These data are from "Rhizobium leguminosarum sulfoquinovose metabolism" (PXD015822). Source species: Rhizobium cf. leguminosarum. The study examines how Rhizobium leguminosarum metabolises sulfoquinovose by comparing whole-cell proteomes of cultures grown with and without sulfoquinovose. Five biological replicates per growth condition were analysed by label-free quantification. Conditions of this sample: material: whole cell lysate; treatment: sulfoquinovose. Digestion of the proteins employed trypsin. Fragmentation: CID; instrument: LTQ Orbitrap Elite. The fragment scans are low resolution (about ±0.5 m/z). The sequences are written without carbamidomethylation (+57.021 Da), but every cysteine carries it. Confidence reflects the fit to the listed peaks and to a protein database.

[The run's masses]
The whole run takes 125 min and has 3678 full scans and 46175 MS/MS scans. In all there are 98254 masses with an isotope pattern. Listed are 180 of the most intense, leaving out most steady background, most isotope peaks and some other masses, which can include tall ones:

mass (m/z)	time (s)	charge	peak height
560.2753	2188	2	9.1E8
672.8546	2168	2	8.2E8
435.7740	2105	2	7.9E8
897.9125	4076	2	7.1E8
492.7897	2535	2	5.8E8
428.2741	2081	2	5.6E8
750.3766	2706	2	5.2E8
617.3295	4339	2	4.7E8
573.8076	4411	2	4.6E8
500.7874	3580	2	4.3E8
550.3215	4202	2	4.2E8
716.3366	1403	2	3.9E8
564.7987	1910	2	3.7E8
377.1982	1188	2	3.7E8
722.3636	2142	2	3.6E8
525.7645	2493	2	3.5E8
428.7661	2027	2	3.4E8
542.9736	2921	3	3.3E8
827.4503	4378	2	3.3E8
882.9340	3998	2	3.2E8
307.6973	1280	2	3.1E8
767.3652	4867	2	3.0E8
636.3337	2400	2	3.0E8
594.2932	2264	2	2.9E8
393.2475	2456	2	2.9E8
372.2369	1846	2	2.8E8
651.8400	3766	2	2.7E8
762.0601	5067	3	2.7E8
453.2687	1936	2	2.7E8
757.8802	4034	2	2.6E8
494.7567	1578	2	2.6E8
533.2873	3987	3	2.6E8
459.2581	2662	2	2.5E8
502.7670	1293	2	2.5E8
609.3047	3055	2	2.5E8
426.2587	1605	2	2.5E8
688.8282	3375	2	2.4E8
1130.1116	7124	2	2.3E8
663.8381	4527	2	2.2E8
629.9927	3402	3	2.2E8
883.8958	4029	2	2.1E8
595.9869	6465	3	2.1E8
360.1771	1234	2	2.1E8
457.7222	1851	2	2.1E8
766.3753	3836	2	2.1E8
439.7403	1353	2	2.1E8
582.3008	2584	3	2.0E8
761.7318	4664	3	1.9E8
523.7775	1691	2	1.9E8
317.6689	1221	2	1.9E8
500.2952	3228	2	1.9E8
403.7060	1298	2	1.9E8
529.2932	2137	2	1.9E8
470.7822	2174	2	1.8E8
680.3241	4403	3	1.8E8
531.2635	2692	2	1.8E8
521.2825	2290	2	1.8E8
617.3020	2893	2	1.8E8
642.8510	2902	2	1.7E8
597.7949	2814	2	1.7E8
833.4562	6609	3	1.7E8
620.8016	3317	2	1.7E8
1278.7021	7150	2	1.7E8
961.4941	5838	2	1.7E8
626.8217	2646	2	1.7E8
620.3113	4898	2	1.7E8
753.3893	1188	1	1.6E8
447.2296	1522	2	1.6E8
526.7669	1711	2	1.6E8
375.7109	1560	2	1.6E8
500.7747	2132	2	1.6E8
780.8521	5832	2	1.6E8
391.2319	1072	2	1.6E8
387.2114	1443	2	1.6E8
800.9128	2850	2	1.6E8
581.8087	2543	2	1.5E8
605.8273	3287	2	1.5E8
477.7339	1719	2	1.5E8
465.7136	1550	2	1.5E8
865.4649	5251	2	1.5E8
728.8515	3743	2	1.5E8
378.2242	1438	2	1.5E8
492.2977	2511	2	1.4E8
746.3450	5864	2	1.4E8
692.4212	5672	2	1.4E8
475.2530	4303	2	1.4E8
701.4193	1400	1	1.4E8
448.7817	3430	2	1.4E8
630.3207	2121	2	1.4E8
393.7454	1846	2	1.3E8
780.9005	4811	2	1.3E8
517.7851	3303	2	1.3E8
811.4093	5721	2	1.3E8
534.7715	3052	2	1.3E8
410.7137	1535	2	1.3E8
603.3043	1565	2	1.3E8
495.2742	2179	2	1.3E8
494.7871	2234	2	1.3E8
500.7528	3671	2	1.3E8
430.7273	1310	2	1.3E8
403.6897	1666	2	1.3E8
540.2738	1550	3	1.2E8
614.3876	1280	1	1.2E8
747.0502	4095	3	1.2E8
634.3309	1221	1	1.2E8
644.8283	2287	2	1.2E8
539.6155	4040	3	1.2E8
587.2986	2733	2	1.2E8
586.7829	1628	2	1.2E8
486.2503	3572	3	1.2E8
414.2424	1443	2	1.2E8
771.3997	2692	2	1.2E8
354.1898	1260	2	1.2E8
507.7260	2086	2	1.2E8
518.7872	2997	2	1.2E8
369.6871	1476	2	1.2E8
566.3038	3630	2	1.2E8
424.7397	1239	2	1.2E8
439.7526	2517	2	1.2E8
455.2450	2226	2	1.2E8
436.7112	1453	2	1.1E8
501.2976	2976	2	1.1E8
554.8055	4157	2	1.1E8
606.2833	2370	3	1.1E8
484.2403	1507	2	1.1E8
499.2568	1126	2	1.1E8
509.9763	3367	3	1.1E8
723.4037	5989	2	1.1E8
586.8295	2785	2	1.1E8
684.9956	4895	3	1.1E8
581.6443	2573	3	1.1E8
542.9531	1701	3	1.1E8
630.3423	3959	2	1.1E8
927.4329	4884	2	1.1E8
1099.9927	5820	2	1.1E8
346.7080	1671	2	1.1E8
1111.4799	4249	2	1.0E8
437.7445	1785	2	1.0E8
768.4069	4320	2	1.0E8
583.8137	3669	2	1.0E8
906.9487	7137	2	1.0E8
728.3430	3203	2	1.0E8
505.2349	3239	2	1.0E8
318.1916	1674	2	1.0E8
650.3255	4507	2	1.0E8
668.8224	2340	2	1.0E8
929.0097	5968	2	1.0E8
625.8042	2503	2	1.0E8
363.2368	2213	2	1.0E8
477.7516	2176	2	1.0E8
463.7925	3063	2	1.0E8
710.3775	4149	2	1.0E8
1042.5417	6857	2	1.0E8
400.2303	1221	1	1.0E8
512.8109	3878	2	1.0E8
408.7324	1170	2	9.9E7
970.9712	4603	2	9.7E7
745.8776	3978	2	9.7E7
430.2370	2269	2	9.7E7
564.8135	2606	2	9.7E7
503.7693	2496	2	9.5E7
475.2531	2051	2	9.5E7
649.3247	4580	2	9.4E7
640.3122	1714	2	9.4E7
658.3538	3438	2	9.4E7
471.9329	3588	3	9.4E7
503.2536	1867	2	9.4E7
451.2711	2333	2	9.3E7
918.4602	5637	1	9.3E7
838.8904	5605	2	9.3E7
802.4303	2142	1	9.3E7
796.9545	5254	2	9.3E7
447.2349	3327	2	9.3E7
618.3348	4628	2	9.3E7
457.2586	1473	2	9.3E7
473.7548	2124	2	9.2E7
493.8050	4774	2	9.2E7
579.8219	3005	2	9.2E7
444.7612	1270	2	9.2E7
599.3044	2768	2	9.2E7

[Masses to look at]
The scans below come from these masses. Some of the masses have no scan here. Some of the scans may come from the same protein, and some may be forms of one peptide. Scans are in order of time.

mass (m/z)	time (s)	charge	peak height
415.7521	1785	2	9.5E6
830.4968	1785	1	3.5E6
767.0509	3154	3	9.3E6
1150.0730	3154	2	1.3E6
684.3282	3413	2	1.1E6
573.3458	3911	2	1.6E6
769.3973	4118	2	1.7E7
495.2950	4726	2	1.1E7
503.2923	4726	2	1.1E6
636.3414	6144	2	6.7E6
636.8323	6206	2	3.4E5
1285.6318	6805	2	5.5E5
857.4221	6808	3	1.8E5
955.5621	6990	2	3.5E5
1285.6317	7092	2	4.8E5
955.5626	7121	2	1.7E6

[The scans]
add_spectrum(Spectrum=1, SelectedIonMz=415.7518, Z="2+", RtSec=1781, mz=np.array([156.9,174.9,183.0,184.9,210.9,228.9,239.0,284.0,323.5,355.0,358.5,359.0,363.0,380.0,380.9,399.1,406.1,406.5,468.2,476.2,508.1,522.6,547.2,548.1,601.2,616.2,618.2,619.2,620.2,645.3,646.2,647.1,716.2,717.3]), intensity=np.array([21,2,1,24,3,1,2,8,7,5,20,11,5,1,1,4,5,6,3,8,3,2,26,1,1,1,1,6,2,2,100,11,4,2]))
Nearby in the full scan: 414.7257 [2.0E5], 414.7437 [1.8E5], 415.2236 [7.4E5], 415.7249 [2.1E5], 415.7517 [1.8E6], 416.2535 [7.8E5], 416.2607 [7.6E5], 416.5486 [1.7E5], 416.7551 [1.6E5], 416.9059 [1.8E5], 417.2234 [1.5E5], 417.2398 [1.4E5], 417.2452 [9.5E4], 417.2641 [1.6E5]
Peptide matches: {"AIVAISEK": "near certain, 99%"}
Peak identities:
363.0	y3
476.2	y4
547.2	y5
646.2	y6
323.5	y6 2+
184.9	b2
284.0	b3
355.0	b4
468.2	b5
156.9	a2
406.5	precursor-H2O 2+
548.1	y5 isotope
647.1	y6 isotope

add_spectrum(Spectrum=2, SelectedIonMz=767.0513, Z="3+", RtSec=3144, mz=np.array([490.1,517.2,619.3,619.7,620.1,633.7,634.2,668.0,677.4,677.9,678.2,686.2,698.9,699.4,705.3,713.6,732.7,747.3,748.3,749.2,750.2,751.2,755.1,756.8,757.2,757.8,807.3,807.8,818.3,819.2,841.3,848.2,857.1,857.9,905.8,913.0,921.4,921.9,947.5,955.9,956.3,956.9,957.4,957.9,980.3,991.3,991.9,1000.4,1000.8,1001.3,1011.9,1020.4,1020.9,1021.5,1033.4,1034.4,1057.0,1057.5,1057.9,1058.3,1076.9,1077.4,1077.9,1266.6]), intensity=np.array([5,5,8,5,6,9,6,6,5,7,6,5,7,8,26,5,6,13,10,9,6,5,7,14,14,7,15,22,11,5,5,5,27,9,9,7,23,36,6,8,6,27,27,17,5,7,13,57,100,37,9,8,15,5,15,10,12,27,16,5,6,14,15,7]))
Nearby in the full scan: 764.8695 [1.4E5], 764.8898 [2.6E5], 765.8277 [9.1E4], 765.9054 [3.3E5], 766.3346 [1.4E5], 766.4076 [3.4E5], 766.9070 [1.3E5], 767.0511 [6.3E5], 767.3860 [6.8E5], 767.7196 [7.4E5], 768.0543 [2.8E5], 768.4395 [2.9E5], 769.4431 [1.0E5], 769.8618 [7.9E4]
Peptide matches: {"GEISAEVTSAHALSQAQETELK": "near certain, 99%"}
Peak identities:
490.1	y4
619.3	y5
747.3	y6
818.3	y7
1033.4	y9
517.2	y9 2+
756.8	y14 2+
807.8	y15 2+
857.1	y16 2+
921.9	y17 2+
957.4	y18 2+
1000.8	y19 2+
1057.5	y20 2+
686.2	b7
1266.6	b13
633.7	b13 2+
677.4	b14 2+
905.8	b18 2+
955.9	b19 2+
1020.9	b20 2+
1077.4	b21 2+
819.2	y7 isotope
1034.4	y9 isotope

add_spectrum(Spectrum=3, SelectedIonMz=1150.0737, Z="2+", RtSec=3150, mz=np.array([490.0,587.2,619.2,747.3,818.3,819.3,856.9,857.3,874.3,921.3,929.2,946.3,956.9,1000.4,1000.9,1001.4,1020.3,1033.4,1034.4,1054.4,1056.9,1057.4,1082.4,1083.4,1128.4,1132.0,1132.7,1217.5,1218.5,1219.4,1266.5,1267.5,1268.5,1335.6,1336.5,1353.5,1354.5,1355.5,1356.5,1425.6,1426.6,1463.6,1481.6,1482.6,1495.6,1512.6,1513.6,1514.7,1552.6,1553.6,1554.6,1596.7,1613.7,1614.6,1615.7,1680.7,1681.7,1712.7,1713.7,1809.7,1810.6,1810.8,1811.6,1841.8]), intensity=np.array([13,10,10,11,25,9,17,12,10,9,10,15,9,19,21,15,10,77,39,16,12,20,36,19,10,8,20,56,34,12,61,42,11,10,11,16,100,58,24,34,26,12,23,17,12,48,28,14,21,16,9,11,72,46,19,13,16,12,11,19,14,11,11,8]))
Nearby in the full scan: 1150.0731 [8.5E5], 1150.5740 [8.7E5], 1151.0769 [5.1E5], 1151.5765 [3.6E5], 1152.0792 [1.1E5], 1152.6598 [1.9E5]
Same neutral mass as scan 2, in a different charge state and at about the same time. Shared peaks include that scan's y4, y5, y6, y7, y9, y16 2+, y18 2+ and y19 2+.
Peptide matches: {"GEISAEVTSAHALSQAQETELK": "near certain, 99%"}
Peak identities:
490.0	y4
619.2	y5
747.3	y6
818.3	y7
946.3	y8
1033.4	y9
1217.5	y11
1354.5	y12
1425.6	y13
1512.6	y14
1613.7	y15
1712.7	y16
856.9	y16 2+
1841.8	y17
921.3	y17 2+
956.9	y18 2+
1000.4	y19 2+
1056.9	y20 2+
587.2	b6
874.3	b9
1082.4	b11
1266.5	b13
1353.5	b14
1481.6	b15
1552.6	b16
1680.7	b17
1809.7	b18
1020.3	b20 2+
1128.4	y10-H2O
1495.6	y14-NH3
1596.7	y15-NH3
1335.6	b14-H2O
1463.6	b15-H2O
1054.4	a11
819.3	y7 isotope
1034.4	y9 isotope
1083.4	b11 isotope
1218.5	y11 isotope
1267.5	b13 isotope
1355.5	y12 isotope
1426.6	y13 isotope
1482.6	b15 isotope
1513.6	y14 isotope
1553.6	b16 isotope
1614.6	y15 isotope
1681.7	b17 isotope
1713.7	y16 isotope
1810.6	b18 isotope

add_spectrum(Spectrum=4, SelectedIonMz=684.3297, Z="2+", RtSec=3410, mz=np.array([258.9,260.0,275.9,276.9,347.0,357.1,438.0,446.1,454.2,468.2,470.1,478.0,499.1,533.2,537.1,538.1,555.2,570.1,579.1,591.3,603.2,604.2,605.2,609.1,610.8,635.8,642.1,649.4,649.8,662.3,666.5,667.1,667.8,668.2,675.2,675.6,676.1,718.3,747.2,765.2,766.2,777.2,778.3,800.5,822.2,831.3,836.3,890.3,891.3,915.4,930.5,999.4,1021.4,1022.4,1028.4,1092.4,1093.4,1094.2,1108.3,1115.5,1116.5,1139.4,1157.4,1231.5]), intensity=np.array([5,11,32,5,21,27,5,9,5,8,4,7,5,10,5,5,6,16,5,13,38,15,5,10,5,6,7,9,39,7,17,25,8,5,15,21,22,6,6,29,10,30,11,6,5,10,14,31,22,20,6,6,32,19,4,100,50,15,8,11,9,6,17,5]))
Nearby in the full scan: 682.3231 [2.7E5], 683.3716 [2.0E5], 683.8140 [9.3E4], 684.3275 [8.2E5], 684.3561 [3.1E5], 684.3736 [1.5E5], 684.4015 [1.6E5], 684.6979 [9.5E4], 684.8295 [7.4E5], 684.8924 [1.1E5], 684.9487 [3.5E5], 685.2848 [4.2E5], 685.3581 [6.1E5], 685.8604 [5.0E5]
Peptide matches: {"FQAMLDESADLK": "near certain, 99%"}
Peak identities:
260.0	y2
446.1	y4
533.2	y5
662.3	y6
777.2	y7
890.3	y8
1021.4	y9
1092.4	y10
610.8	y11 2+
275.9	b2
347.0	b3
478.0	b4
591.3	b5
1108.3	b10
357.1	y3-H2O
258.9	b2-NH3
675.2	precursor-H2O 2+
778.3	y7 isotope
891.3	y8 isotope
1022.4	y9 isotope
1093.4	y10 isotope

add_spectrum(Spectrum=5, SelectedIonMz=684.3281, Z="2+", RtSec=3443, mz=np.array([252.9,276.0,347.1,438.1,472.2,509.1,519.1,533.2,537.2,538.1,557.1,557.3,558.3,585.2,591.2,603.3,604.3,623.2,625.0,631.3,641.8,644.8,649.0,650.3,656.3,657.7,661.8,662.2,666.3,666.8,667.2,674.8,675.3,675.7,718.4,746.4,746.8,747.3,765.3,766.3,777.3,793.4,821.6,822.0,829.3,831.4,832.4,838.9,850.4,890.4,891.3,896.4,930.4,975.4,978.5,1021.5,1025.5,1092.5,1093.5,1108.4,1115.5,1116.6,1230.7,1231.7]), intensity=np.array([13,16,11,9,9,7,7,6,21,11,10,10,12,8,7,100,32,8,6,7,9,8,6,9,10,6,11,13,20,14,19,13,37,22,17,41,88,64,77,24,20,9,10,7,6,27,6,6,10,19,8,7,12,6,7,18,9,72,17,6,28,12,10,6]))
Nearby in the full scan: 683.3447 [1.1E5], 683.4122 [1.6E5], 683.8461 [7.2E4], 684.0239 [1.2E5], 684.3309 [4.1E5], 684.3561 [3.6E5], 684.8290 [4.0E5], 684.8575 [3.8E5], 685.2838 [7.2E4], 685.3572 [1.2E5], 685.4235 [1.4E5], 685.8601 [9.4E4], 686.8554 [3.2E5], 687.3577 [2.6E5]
Same precursor as scan 4. Shared peaks include scan 4's b5, b10, y5, y6, y7, y8, y9 and y10.
Peptide matches: {"FQAMLDESADLK": "near certain, 99%"}
Peak identities:
533.2	y5
662.2	y6
777.3	y7
890.4	y8
1021.5	y9
1092.5	y10
276.0	b2
347.1	b3
591.2	b5
1108.4	b10
975.4	b9-H2O
675.3	precursor-H2O 2+
891.3	y8 isotope
1093.5	y10 isotope

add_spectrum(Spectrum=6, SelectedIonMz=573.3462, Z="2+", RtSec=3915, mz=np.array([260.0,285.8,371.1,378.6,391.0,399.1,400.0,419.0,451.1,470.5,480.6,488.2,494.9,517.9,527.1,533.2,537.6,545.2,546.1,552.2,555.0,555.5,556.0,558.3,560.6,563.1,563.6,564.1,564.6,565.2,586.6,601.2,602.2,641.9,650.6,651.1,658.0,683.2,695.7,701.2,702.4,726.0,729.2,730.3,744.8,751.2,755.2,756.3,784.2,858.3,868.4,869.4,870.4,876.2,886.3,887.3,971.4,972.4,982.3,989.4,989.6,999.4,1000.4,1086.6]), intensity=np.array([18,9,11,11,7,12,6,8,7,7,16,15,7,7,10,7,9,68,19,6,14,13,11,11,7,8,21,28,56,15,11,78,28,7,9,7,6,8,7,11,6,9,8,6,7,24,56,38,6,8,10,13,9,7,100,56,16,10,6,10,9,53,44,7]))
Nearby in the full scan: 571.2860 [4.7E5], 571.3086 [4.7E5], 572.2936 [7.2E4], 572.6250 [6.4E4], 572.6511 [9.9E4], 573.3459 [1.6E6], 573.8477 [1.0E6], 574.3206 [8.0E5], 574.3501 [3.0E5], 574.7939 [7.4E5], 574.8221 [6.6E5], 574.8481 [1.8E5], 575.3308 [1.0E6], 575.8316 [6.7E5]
Peptide matches: {"RLFALPGMIK": "near certain, 98%"}
Peak identities:
260.0	y2
391.0	y3
545.2	y5
729.2	y7
876.2	y8
989.4	y9
488.2	b4
601.2	b5
755.2	b7
886.3	b8
999.4	b9
527.1	y5-H2O
399.1	b3-H2O
868.4	b8-H2O
869.4	b8-NH3
971.4	a9 or y9-H2O
564.6	precursor-H2O 2+
546.1	y5 isotope
602.2	b5 isotope
870.4	b8-NH3 isotope
887.3	b8 isotope

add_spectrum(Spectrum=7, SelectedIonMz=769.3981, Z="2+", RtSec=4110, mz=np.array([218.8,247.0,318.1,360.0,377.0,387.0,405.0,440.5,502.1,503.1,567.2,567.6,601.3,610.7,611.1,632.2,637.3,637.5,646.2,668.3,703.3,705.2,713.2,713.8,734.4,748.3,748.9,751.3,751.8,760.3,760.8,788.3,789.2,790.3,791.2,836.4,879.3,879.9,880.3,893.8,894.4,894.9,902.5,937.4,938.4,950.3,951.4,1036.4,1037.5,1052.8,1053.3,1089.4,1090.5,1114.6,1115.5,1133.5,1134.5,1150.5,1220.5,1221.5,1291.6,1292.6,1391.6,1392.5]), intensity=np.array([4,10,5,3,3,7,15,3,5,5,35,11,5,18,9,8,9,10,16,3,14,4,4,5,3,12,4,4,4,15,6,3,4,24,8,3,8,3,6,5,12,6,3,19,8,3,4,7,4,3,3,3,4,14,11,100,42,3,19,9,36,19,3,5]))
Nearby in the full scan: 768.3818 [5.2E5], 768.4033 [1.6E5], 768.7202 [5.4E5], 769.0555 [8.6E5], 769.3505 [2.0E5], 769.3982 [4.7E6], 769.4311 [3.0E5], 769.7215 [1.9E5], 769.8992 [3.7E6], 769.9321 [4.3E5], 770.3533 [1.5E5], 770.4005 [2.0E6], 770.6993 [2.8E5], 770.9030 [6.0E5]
Peptide matches: {"FVASPVFSAEDQLK": "near certain, 99%"}
Peak identities:
503.1	y4
632.2	y5
703.3	y6
790.3	y7
937.4	y8
1036.4	y9
1133.5	y10
567.2	y10 2+
1220.5	y11
610.7	y11 2+
1291.6	y12
646.2	y12 2+
247.0	b2
318.1	b3
405.0	b4
502.1	b5
601.3	b6
748.3	b7
1150.5	b11
1391.6	b13
637.3	y12-H2O 2+
387.0	b4-H2O
377.0	a4
760.3	precursor-H2O 2+
791.2	y7 isotope
938.4	y8 isotope
1037.5	y9 isotope
1134.5	y10 isotope
1221.5	y11 isotope
1292.6	y12 isotope

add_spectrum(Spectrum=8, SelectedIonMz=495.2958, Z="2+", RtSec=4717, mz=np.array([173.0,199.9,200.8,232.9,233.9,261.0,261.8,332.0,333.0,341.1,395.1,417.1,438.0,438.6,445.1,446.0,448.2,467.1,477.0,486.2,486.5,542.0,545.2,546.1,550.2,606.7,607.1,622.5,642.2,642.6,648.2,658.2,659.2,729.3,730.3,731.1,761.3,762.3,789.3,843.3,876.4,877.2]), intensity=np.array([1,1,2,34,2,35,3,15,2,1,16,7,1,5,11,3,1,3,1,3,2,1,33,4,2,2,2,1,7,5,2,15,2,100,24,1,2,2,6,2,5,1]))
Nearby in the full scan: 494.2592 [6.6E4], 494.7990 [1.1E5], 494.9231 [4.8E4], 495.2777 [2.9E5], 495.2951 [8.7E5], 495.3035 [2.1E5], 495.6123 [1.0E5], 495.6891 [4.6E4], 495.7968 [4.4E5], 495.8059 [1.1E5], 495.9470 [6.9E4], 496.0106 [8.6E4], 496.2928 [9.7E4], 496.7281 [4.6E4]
Relative to scan 6, the neutral mass is about 156.10 Da lighter. Recurring here: scan 6's y5, y7 and y8. Moved by the same mass: scan 6's b4 to 332.0 (b3 here), b5 to 445.1 (b4 here), b8 to 730.3 (b7 here).
Peptide matches: {"LFALPGMIK": "near certain, 99%"}
Peak identities:
545.2	y5
658.2	y6
729.3	y7
876.4	y8
438.6	y8 2+
261.0	b2
332.0	b3
445.1	b4
730.3	b7
232.9	a2
417.1	a4
486.2	precursor-H2O 2+
446.0	b4 isotope
546.1	y5 isotope
659.2	y6 isotope
731.1	b7 isotope
877.2	y8 isotope

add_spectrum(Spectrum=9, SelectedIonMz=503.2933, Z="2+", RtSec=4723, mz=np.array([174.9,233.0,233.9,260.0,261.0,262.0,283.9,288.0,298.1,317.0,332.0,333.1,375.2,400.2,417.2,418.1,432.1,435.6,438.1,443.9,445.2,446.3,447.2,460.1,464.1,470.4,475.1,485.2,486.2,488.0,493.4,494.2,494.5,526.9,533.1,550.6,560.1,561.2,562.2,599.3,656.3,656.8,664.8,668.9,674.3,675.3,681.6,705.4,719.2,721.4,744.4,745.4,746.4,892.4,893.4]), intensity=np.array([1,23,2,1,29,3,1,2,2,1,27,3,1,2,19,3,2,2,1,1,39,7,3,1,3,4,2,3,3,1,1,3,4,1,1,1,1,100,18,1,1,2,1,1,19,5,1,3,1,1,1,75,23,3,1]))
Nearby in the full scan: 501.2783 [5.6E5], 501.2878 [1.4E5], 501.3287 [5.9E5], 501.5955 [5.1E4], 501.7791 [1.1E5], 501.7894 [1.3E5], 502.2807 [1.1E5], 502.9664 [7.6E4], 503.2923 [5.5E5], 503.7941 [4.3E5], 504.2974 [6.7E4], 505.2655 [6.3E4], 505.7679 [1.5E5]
Against scan 8, this peptide measures about 16.00 Da heavier. Recurring here: that scan's b2, b3 and b4. Moved by the same mass: scan 8's y5 to 561.2, y6 to 674.3, y7 to 745.4, y8 to 892.4.
Peptide matches: {"LFALPGM(ox)IK": "near certain, 99%"}
Peak identities:
464.1	y4
561.2	y5
674.3	y6
745.4	y7
892.4	y8
261.0	b2
332.0	b3
445.2	b4
417.2	a4
233.0	a2 or y4 2+
494.2	precursor-H2O 2+
446.3	b4 isotope
562.2	y5 isotope
675.3	y6 isotope
893.4	y8 isotope

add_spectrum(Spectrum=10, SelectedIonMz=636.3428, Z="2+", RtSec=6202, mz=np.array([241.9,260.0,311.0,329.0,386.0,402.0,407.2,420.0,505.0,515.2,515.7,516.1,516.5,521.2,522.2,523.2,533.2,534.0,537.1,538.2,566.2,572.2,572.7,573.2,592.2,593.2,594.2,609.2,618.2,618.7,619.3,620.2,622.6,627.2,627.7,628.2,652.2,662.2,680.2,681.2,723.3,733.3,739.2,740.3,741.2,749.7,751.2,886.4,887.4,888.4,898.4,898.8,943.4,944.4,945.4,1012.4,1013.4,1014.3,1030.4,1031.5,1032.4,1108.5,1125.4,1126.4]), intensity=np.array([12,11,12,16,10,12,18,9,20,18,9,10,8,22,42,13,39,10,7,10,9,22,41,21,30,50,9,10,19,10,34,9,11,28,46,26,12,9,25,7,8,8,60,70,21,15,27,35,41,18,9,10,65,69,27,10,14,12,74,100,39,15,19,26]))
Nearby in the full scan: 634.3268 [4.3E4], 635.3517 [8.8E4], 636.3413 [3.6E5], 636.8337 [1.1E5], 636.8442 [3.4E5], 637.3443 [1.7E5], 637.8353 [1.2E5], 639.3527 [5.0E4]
Peptide matches: {"AGISGFFANFLK": "near certain, 99%"}
Peak identities:
260.0	y2
407.2	y3
521.2	y4
592.2	y5
739.2	y6
886.4	y7
943.4	y8
1030.4	y9
515.7	y9 2+
572.7	y10 2+
329.0	b4
386.0	b5
533.2	b6
680.2	b7
751.2	b8
1125.4	b11
1013.4	y9-NH3
311.0	b4-H2O
515.2	b6-H2O
662.2	b7-H2O
733.3	b8-H2O
1108.5	b11-NH3
652.2	a7
723.3	a8
1012.4	b10 or y9-H2O
627.7	precursor-H2O 2+
534.0	b6 isotope
681.2	b7 isotope
1014.3	y9-NH3 isotope

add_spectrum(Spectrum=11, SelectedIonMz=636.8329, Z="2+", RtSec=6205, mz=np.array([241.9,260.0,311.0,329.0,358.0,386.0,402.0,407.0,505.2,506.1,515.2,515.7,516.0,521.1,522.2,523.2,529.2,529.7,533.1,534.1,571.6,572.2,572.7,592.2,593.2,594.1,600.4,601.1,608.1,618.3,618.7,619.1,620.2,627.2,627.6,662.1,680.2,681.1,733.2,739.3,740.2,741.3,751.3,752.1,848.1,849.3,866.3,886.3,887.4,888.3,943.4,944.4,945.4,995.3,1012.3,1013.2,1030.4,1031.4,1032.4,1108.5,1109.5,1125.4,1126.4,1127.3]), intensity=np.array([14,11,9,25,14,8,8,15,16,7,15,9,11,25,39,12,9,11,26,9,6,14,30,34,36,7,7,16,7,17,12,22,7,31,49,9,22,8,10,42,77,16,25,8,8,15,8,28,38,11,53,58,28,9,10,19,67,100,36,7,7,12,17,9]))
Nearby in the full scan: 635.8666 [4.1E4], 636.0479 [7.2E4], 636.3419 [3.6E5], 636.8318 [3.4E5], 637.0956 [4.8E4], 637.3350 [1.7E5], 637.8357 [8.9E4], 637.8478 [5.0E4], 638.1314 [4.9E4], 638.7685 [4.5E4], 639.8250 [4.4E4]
Compared with scan 10, the neutral mass is about 0.98 Da heavier. Recurring here: that scan's b4, b5, b6, b7, b8, y2, y3 and y10 2+.
Peptide matches: {"AGISGFFAN(deam)FLK": "near certain, 99%"}
Peak identities:
260.0	y2
407.0	y3
522.2	y4
593.2	y5
740.2	y6
887.4	y7
944.4	y8
1031.4	y9
572.7	y10 2+
601.1	y11 2+
241.9	b3
329.0	b4
386.0	b5
533.1	b6
680.2	b7
751.3	b8
866.3	b9
1013.2	b10
1126.4	b11
311.0	b4-H2O
515.2	b6-H2O
662.1	b7-H2O
733.2	b8-H2O
848.1	b9-H2O
849.3	b9-NH3
995.3	b10-H2O
1108.5	b11-H2O
1109.5	b11-NH3
358.0	a5
505.2	y4-NH3 or a6
627.6	precursor-H2O 2+
523.2	y4 isotope
534.1	b6 isotope
594.1	y5 isotope
681.1	b7 isotope
741.3	y6 isotope
752.1	b8 isotope
888.3	y7 isotope
945.4	y8 isotope
1032.4	y9 isotope
1127.3	b11 isotope

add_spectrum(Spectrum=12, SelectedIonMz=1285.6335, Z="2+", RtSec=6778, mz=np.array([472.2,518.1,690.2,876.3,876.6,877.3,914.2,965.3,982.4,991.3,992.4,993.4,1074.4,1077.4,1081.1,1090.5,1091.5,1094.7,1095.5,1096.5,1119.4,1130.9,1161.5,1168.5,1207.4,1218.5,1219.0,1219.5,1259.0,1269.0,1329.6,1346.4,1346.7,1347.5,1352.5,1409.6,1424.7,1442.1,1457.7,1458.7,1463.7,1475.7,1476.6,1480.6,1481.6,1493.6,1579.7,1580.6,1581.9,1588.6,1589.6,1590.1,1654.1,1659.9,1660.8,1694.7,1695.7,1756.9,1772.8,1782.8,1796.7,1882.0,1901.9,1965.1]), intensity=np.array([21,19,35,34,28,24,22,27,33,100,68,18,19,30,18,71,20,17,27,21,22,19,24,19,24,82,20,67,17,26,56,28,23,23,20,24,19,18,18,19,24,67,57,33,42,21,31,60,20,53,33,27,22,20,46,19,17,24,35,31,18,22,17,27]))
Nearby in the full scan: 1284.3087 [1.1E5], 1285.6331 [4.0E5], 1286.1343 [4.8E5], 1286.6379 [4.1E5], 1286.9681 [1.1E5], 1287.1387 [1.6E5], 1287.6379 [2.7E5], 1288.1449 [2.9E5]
Peptide matches: {"YASSLFELALEQGAVDSVTADLDR": "near certain, 99%"}
Peak identities:
518.1	y4
690.2	y6
876.3	y8
991.3	y9
1090.5	y10
1161.5	y11
1218.5	y12
1346.4	y13
1475.7	y14
1588.6	y15
1772.8	y17
1901.9	y18
1168.5	y22 2+
982.4	b9
1095.5	b10
1352.5	b12
1409.6	b13
1480.6	b14
1579.7	b15
1694.7	b16
1077.4	b10-H2O
1463.7	b14-NH3
992.4	y9 isotope
1091.5	y10 isotope
1096.5	b10 isotope
1476.6	y14 isotope
1589.6	y15 isotope
1695.7	b16 isotope

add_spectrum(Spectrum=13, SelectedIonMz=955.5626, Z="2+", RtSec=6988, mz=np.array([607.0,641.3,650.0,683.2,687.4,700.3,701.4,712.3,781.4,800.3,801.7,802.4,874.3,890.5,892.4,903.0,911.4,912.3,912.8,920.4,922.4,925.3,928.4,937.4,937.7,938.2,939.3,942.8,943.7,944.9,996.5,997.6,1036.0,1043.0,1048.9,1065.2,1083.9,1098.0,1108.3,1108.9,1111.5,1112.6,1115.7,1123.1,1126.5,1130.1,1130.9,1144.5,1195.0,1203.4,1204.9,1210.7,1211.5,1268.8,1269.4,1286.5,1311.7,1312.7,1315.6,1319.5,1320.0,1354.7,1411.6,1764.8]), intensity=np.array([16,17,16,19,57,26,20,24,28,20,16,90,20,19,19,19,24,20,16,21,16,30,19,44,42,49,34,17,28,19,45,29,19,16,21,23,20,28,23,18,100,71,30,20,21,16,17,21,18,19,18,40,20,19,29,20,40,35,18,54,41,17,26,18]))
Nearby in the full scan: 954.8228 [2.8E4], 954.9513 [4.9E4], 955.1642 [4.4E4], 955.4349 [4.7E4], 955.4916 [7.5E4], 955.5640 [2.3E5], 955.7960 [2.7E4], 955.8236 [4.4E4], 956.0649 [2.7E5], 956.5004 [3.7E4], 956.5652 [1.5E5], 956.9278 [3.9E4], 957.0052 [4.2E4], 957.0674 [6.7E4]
Peptide matches: {"DVTIAVTVDPSILGGLIVK": "very likely, 90%"}
Peak identities:
996.5	y10
1111.5	y11
1210.7	y12
1311.7	y13
700.3	b7
781.4	b8-H2O
997.6	y10 isotope
1112.6	y11 isotope
1312.7	y13 isotope

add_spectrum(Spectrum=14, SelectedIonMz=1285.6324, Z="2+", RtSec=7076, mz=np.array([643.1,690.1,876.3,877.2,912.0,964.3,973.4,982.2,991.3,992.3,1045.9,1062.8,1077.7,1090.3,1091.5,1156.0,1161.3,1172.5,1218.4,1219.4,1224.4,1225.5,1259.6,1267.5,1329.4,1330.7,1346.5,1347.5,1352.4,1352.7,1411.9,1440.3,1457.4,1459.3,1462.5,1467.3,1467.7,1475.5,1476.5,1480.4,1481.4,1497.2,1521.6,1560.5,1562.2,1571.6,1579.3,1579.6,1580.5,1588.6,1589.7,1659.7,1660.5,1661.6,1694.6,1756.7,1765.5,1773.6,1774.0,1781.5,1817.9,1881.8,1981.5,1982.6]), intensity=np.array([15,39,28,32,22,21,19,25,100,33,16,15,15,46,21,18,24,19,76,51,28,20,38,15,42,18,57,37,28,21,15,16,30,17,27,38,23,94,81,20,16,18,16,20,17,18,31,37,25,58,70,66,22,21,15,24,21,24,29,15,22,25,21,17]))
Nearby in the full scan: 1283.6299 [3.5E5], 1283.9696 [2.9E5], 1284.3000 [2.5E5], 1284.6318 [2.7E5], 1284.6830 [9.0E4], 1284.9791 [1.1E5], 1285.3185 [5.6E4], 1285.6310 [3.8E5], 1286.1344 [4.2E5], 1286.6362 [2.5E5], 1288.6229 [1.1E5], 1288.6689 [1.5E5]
The same precursor as scan 12, but 5 min later. The peaks in common include scan 12's y8, y9, y10, y11, y12, y13, y14 and y15.
Peptide matches: {"YASSLFELALEQGAVDSVTADLDR": "near certain, 99%"}
Peak identities:
690.1	y6
876.3	y8
991.3	y9
1090.3	y10
1161.3	y11
1218.4	y12
1346.5	y13
1475.5	y14
1588.6	y15
1659.7	y16
982.2	b9
1224.4	b11
1352.4	b12
1579.6	b15
1694.6	b16
973.4	y9-H2O
1329.4	y13-NH3
1571.6	y15-NH3
964.3	b9-H2O
1462.5	b14-H2O
992.3	y9 isotope
1091.5	y10 isotope
1219.4	y12 isotope
1225.5	b11 isotope
1347.5	y13 isotope
1476.5	y14 isotope
1580.5	b15 isotope
1589.7	y15 isotope
1660.5	y16 isotope

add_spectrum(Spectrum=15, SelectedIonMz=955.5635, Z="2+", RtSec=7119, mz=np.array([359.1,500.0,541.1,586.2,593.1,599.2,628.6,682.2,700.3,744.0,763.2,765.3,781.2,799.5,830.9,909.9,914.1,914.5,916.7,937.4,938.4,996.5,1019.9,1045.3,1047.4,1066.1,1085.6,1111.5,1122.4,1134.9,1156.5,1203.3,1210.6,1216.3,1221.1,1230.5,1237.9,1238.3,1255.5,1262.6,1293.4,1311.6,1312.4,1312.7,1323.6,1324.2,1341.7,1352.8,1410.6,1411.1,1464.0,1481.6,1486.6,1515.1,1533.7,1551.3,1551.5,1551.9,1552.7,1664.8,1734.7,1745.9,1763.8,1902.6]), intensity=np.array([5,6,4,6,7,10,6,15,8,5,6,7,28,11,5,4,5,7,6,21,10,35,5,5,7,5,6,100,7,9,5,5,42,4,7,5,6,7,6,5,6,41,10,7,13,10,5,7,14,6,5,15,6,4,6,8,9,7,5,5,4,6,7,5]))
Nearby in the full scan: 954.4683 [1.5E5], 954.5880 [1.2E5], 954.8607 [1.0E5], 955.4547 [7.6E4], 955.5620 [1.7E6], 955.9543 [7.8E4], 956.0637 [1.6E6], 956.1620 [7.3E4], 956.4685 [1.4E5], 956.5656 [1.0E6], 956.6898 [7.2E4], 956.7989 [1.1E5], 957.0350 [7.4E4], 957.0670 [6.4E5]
Same precursor as scan 13, but 2 min later. The peaks in common include that scan's b7, y10, y11, y12 and y13.
Peptide matches: {"DVTIAVTVDPSILGGLIVK": "near certain, 99%"}
Peak identities:
359.1	y3
586.2	y6
996.5	y10
1111.5	y11
1210.6	y12
1311.6	y13
1410.6	y14
1481.6	y15
599.2	b6
700.3	b7
799.5	b8
914.5	b9
1664.8	b17
1763.8	b18
682.2	b7-H2O
781.2	b8-H2O
1533.7	b16-H2O
1745.9	b18-H2O
1312.4	y13 isotope

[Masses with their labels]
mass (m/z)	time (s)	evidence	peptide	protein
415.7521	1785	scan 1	AIVAISEK	atpH
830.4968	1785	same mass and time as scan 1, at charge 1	AIVAISEK	atpH
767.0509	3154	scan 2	GEISAEVTSAHALSQAQETELK	atpH
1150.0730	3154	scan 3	GEISAEVTSAHALSQAQETELK	atpH
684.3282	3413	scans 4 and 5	FQAMLDESADLK	atpH
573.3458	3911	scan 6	RLFALPGMIK	atpH
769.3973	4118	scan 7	FVASPVFSAEDQLK	atpH
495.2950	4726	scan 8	LFALPGMIK	atpH
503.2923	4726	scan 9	LFALPGM(ox)IK	atpH
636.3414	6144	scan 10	AGISGFFANFLK	atpH
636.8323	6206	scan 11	AGISGFFAN(deam)FLK	atpH
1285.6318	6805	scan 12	YASSLFELALEQGAVDSVTADLDR	a variant or close relative of atpH
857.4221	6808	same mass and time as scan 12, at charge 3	YASSLFELALEQGAVDSVTADLDR	a variant or close relative of atpH
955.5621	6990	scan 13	DVTIAVTVDPSILGGLIVK	atpH
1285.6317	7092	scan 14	YASSLFELALEQGAVDSVTADLDR	a variant or close relative of atpH
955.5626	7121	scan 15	DVTIAVTVDPSILGGLIVK	atpH

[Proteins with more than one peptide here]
- Scans 1, 2, 3, 4, 5, 6, 7, 8, 9, 10, 11, 12, 13, 14 and 15: 9 peptides of ATP synthase subunit delta (atpH, B5ZSP0, Rhizobium leguminosarum) or of its close relatives.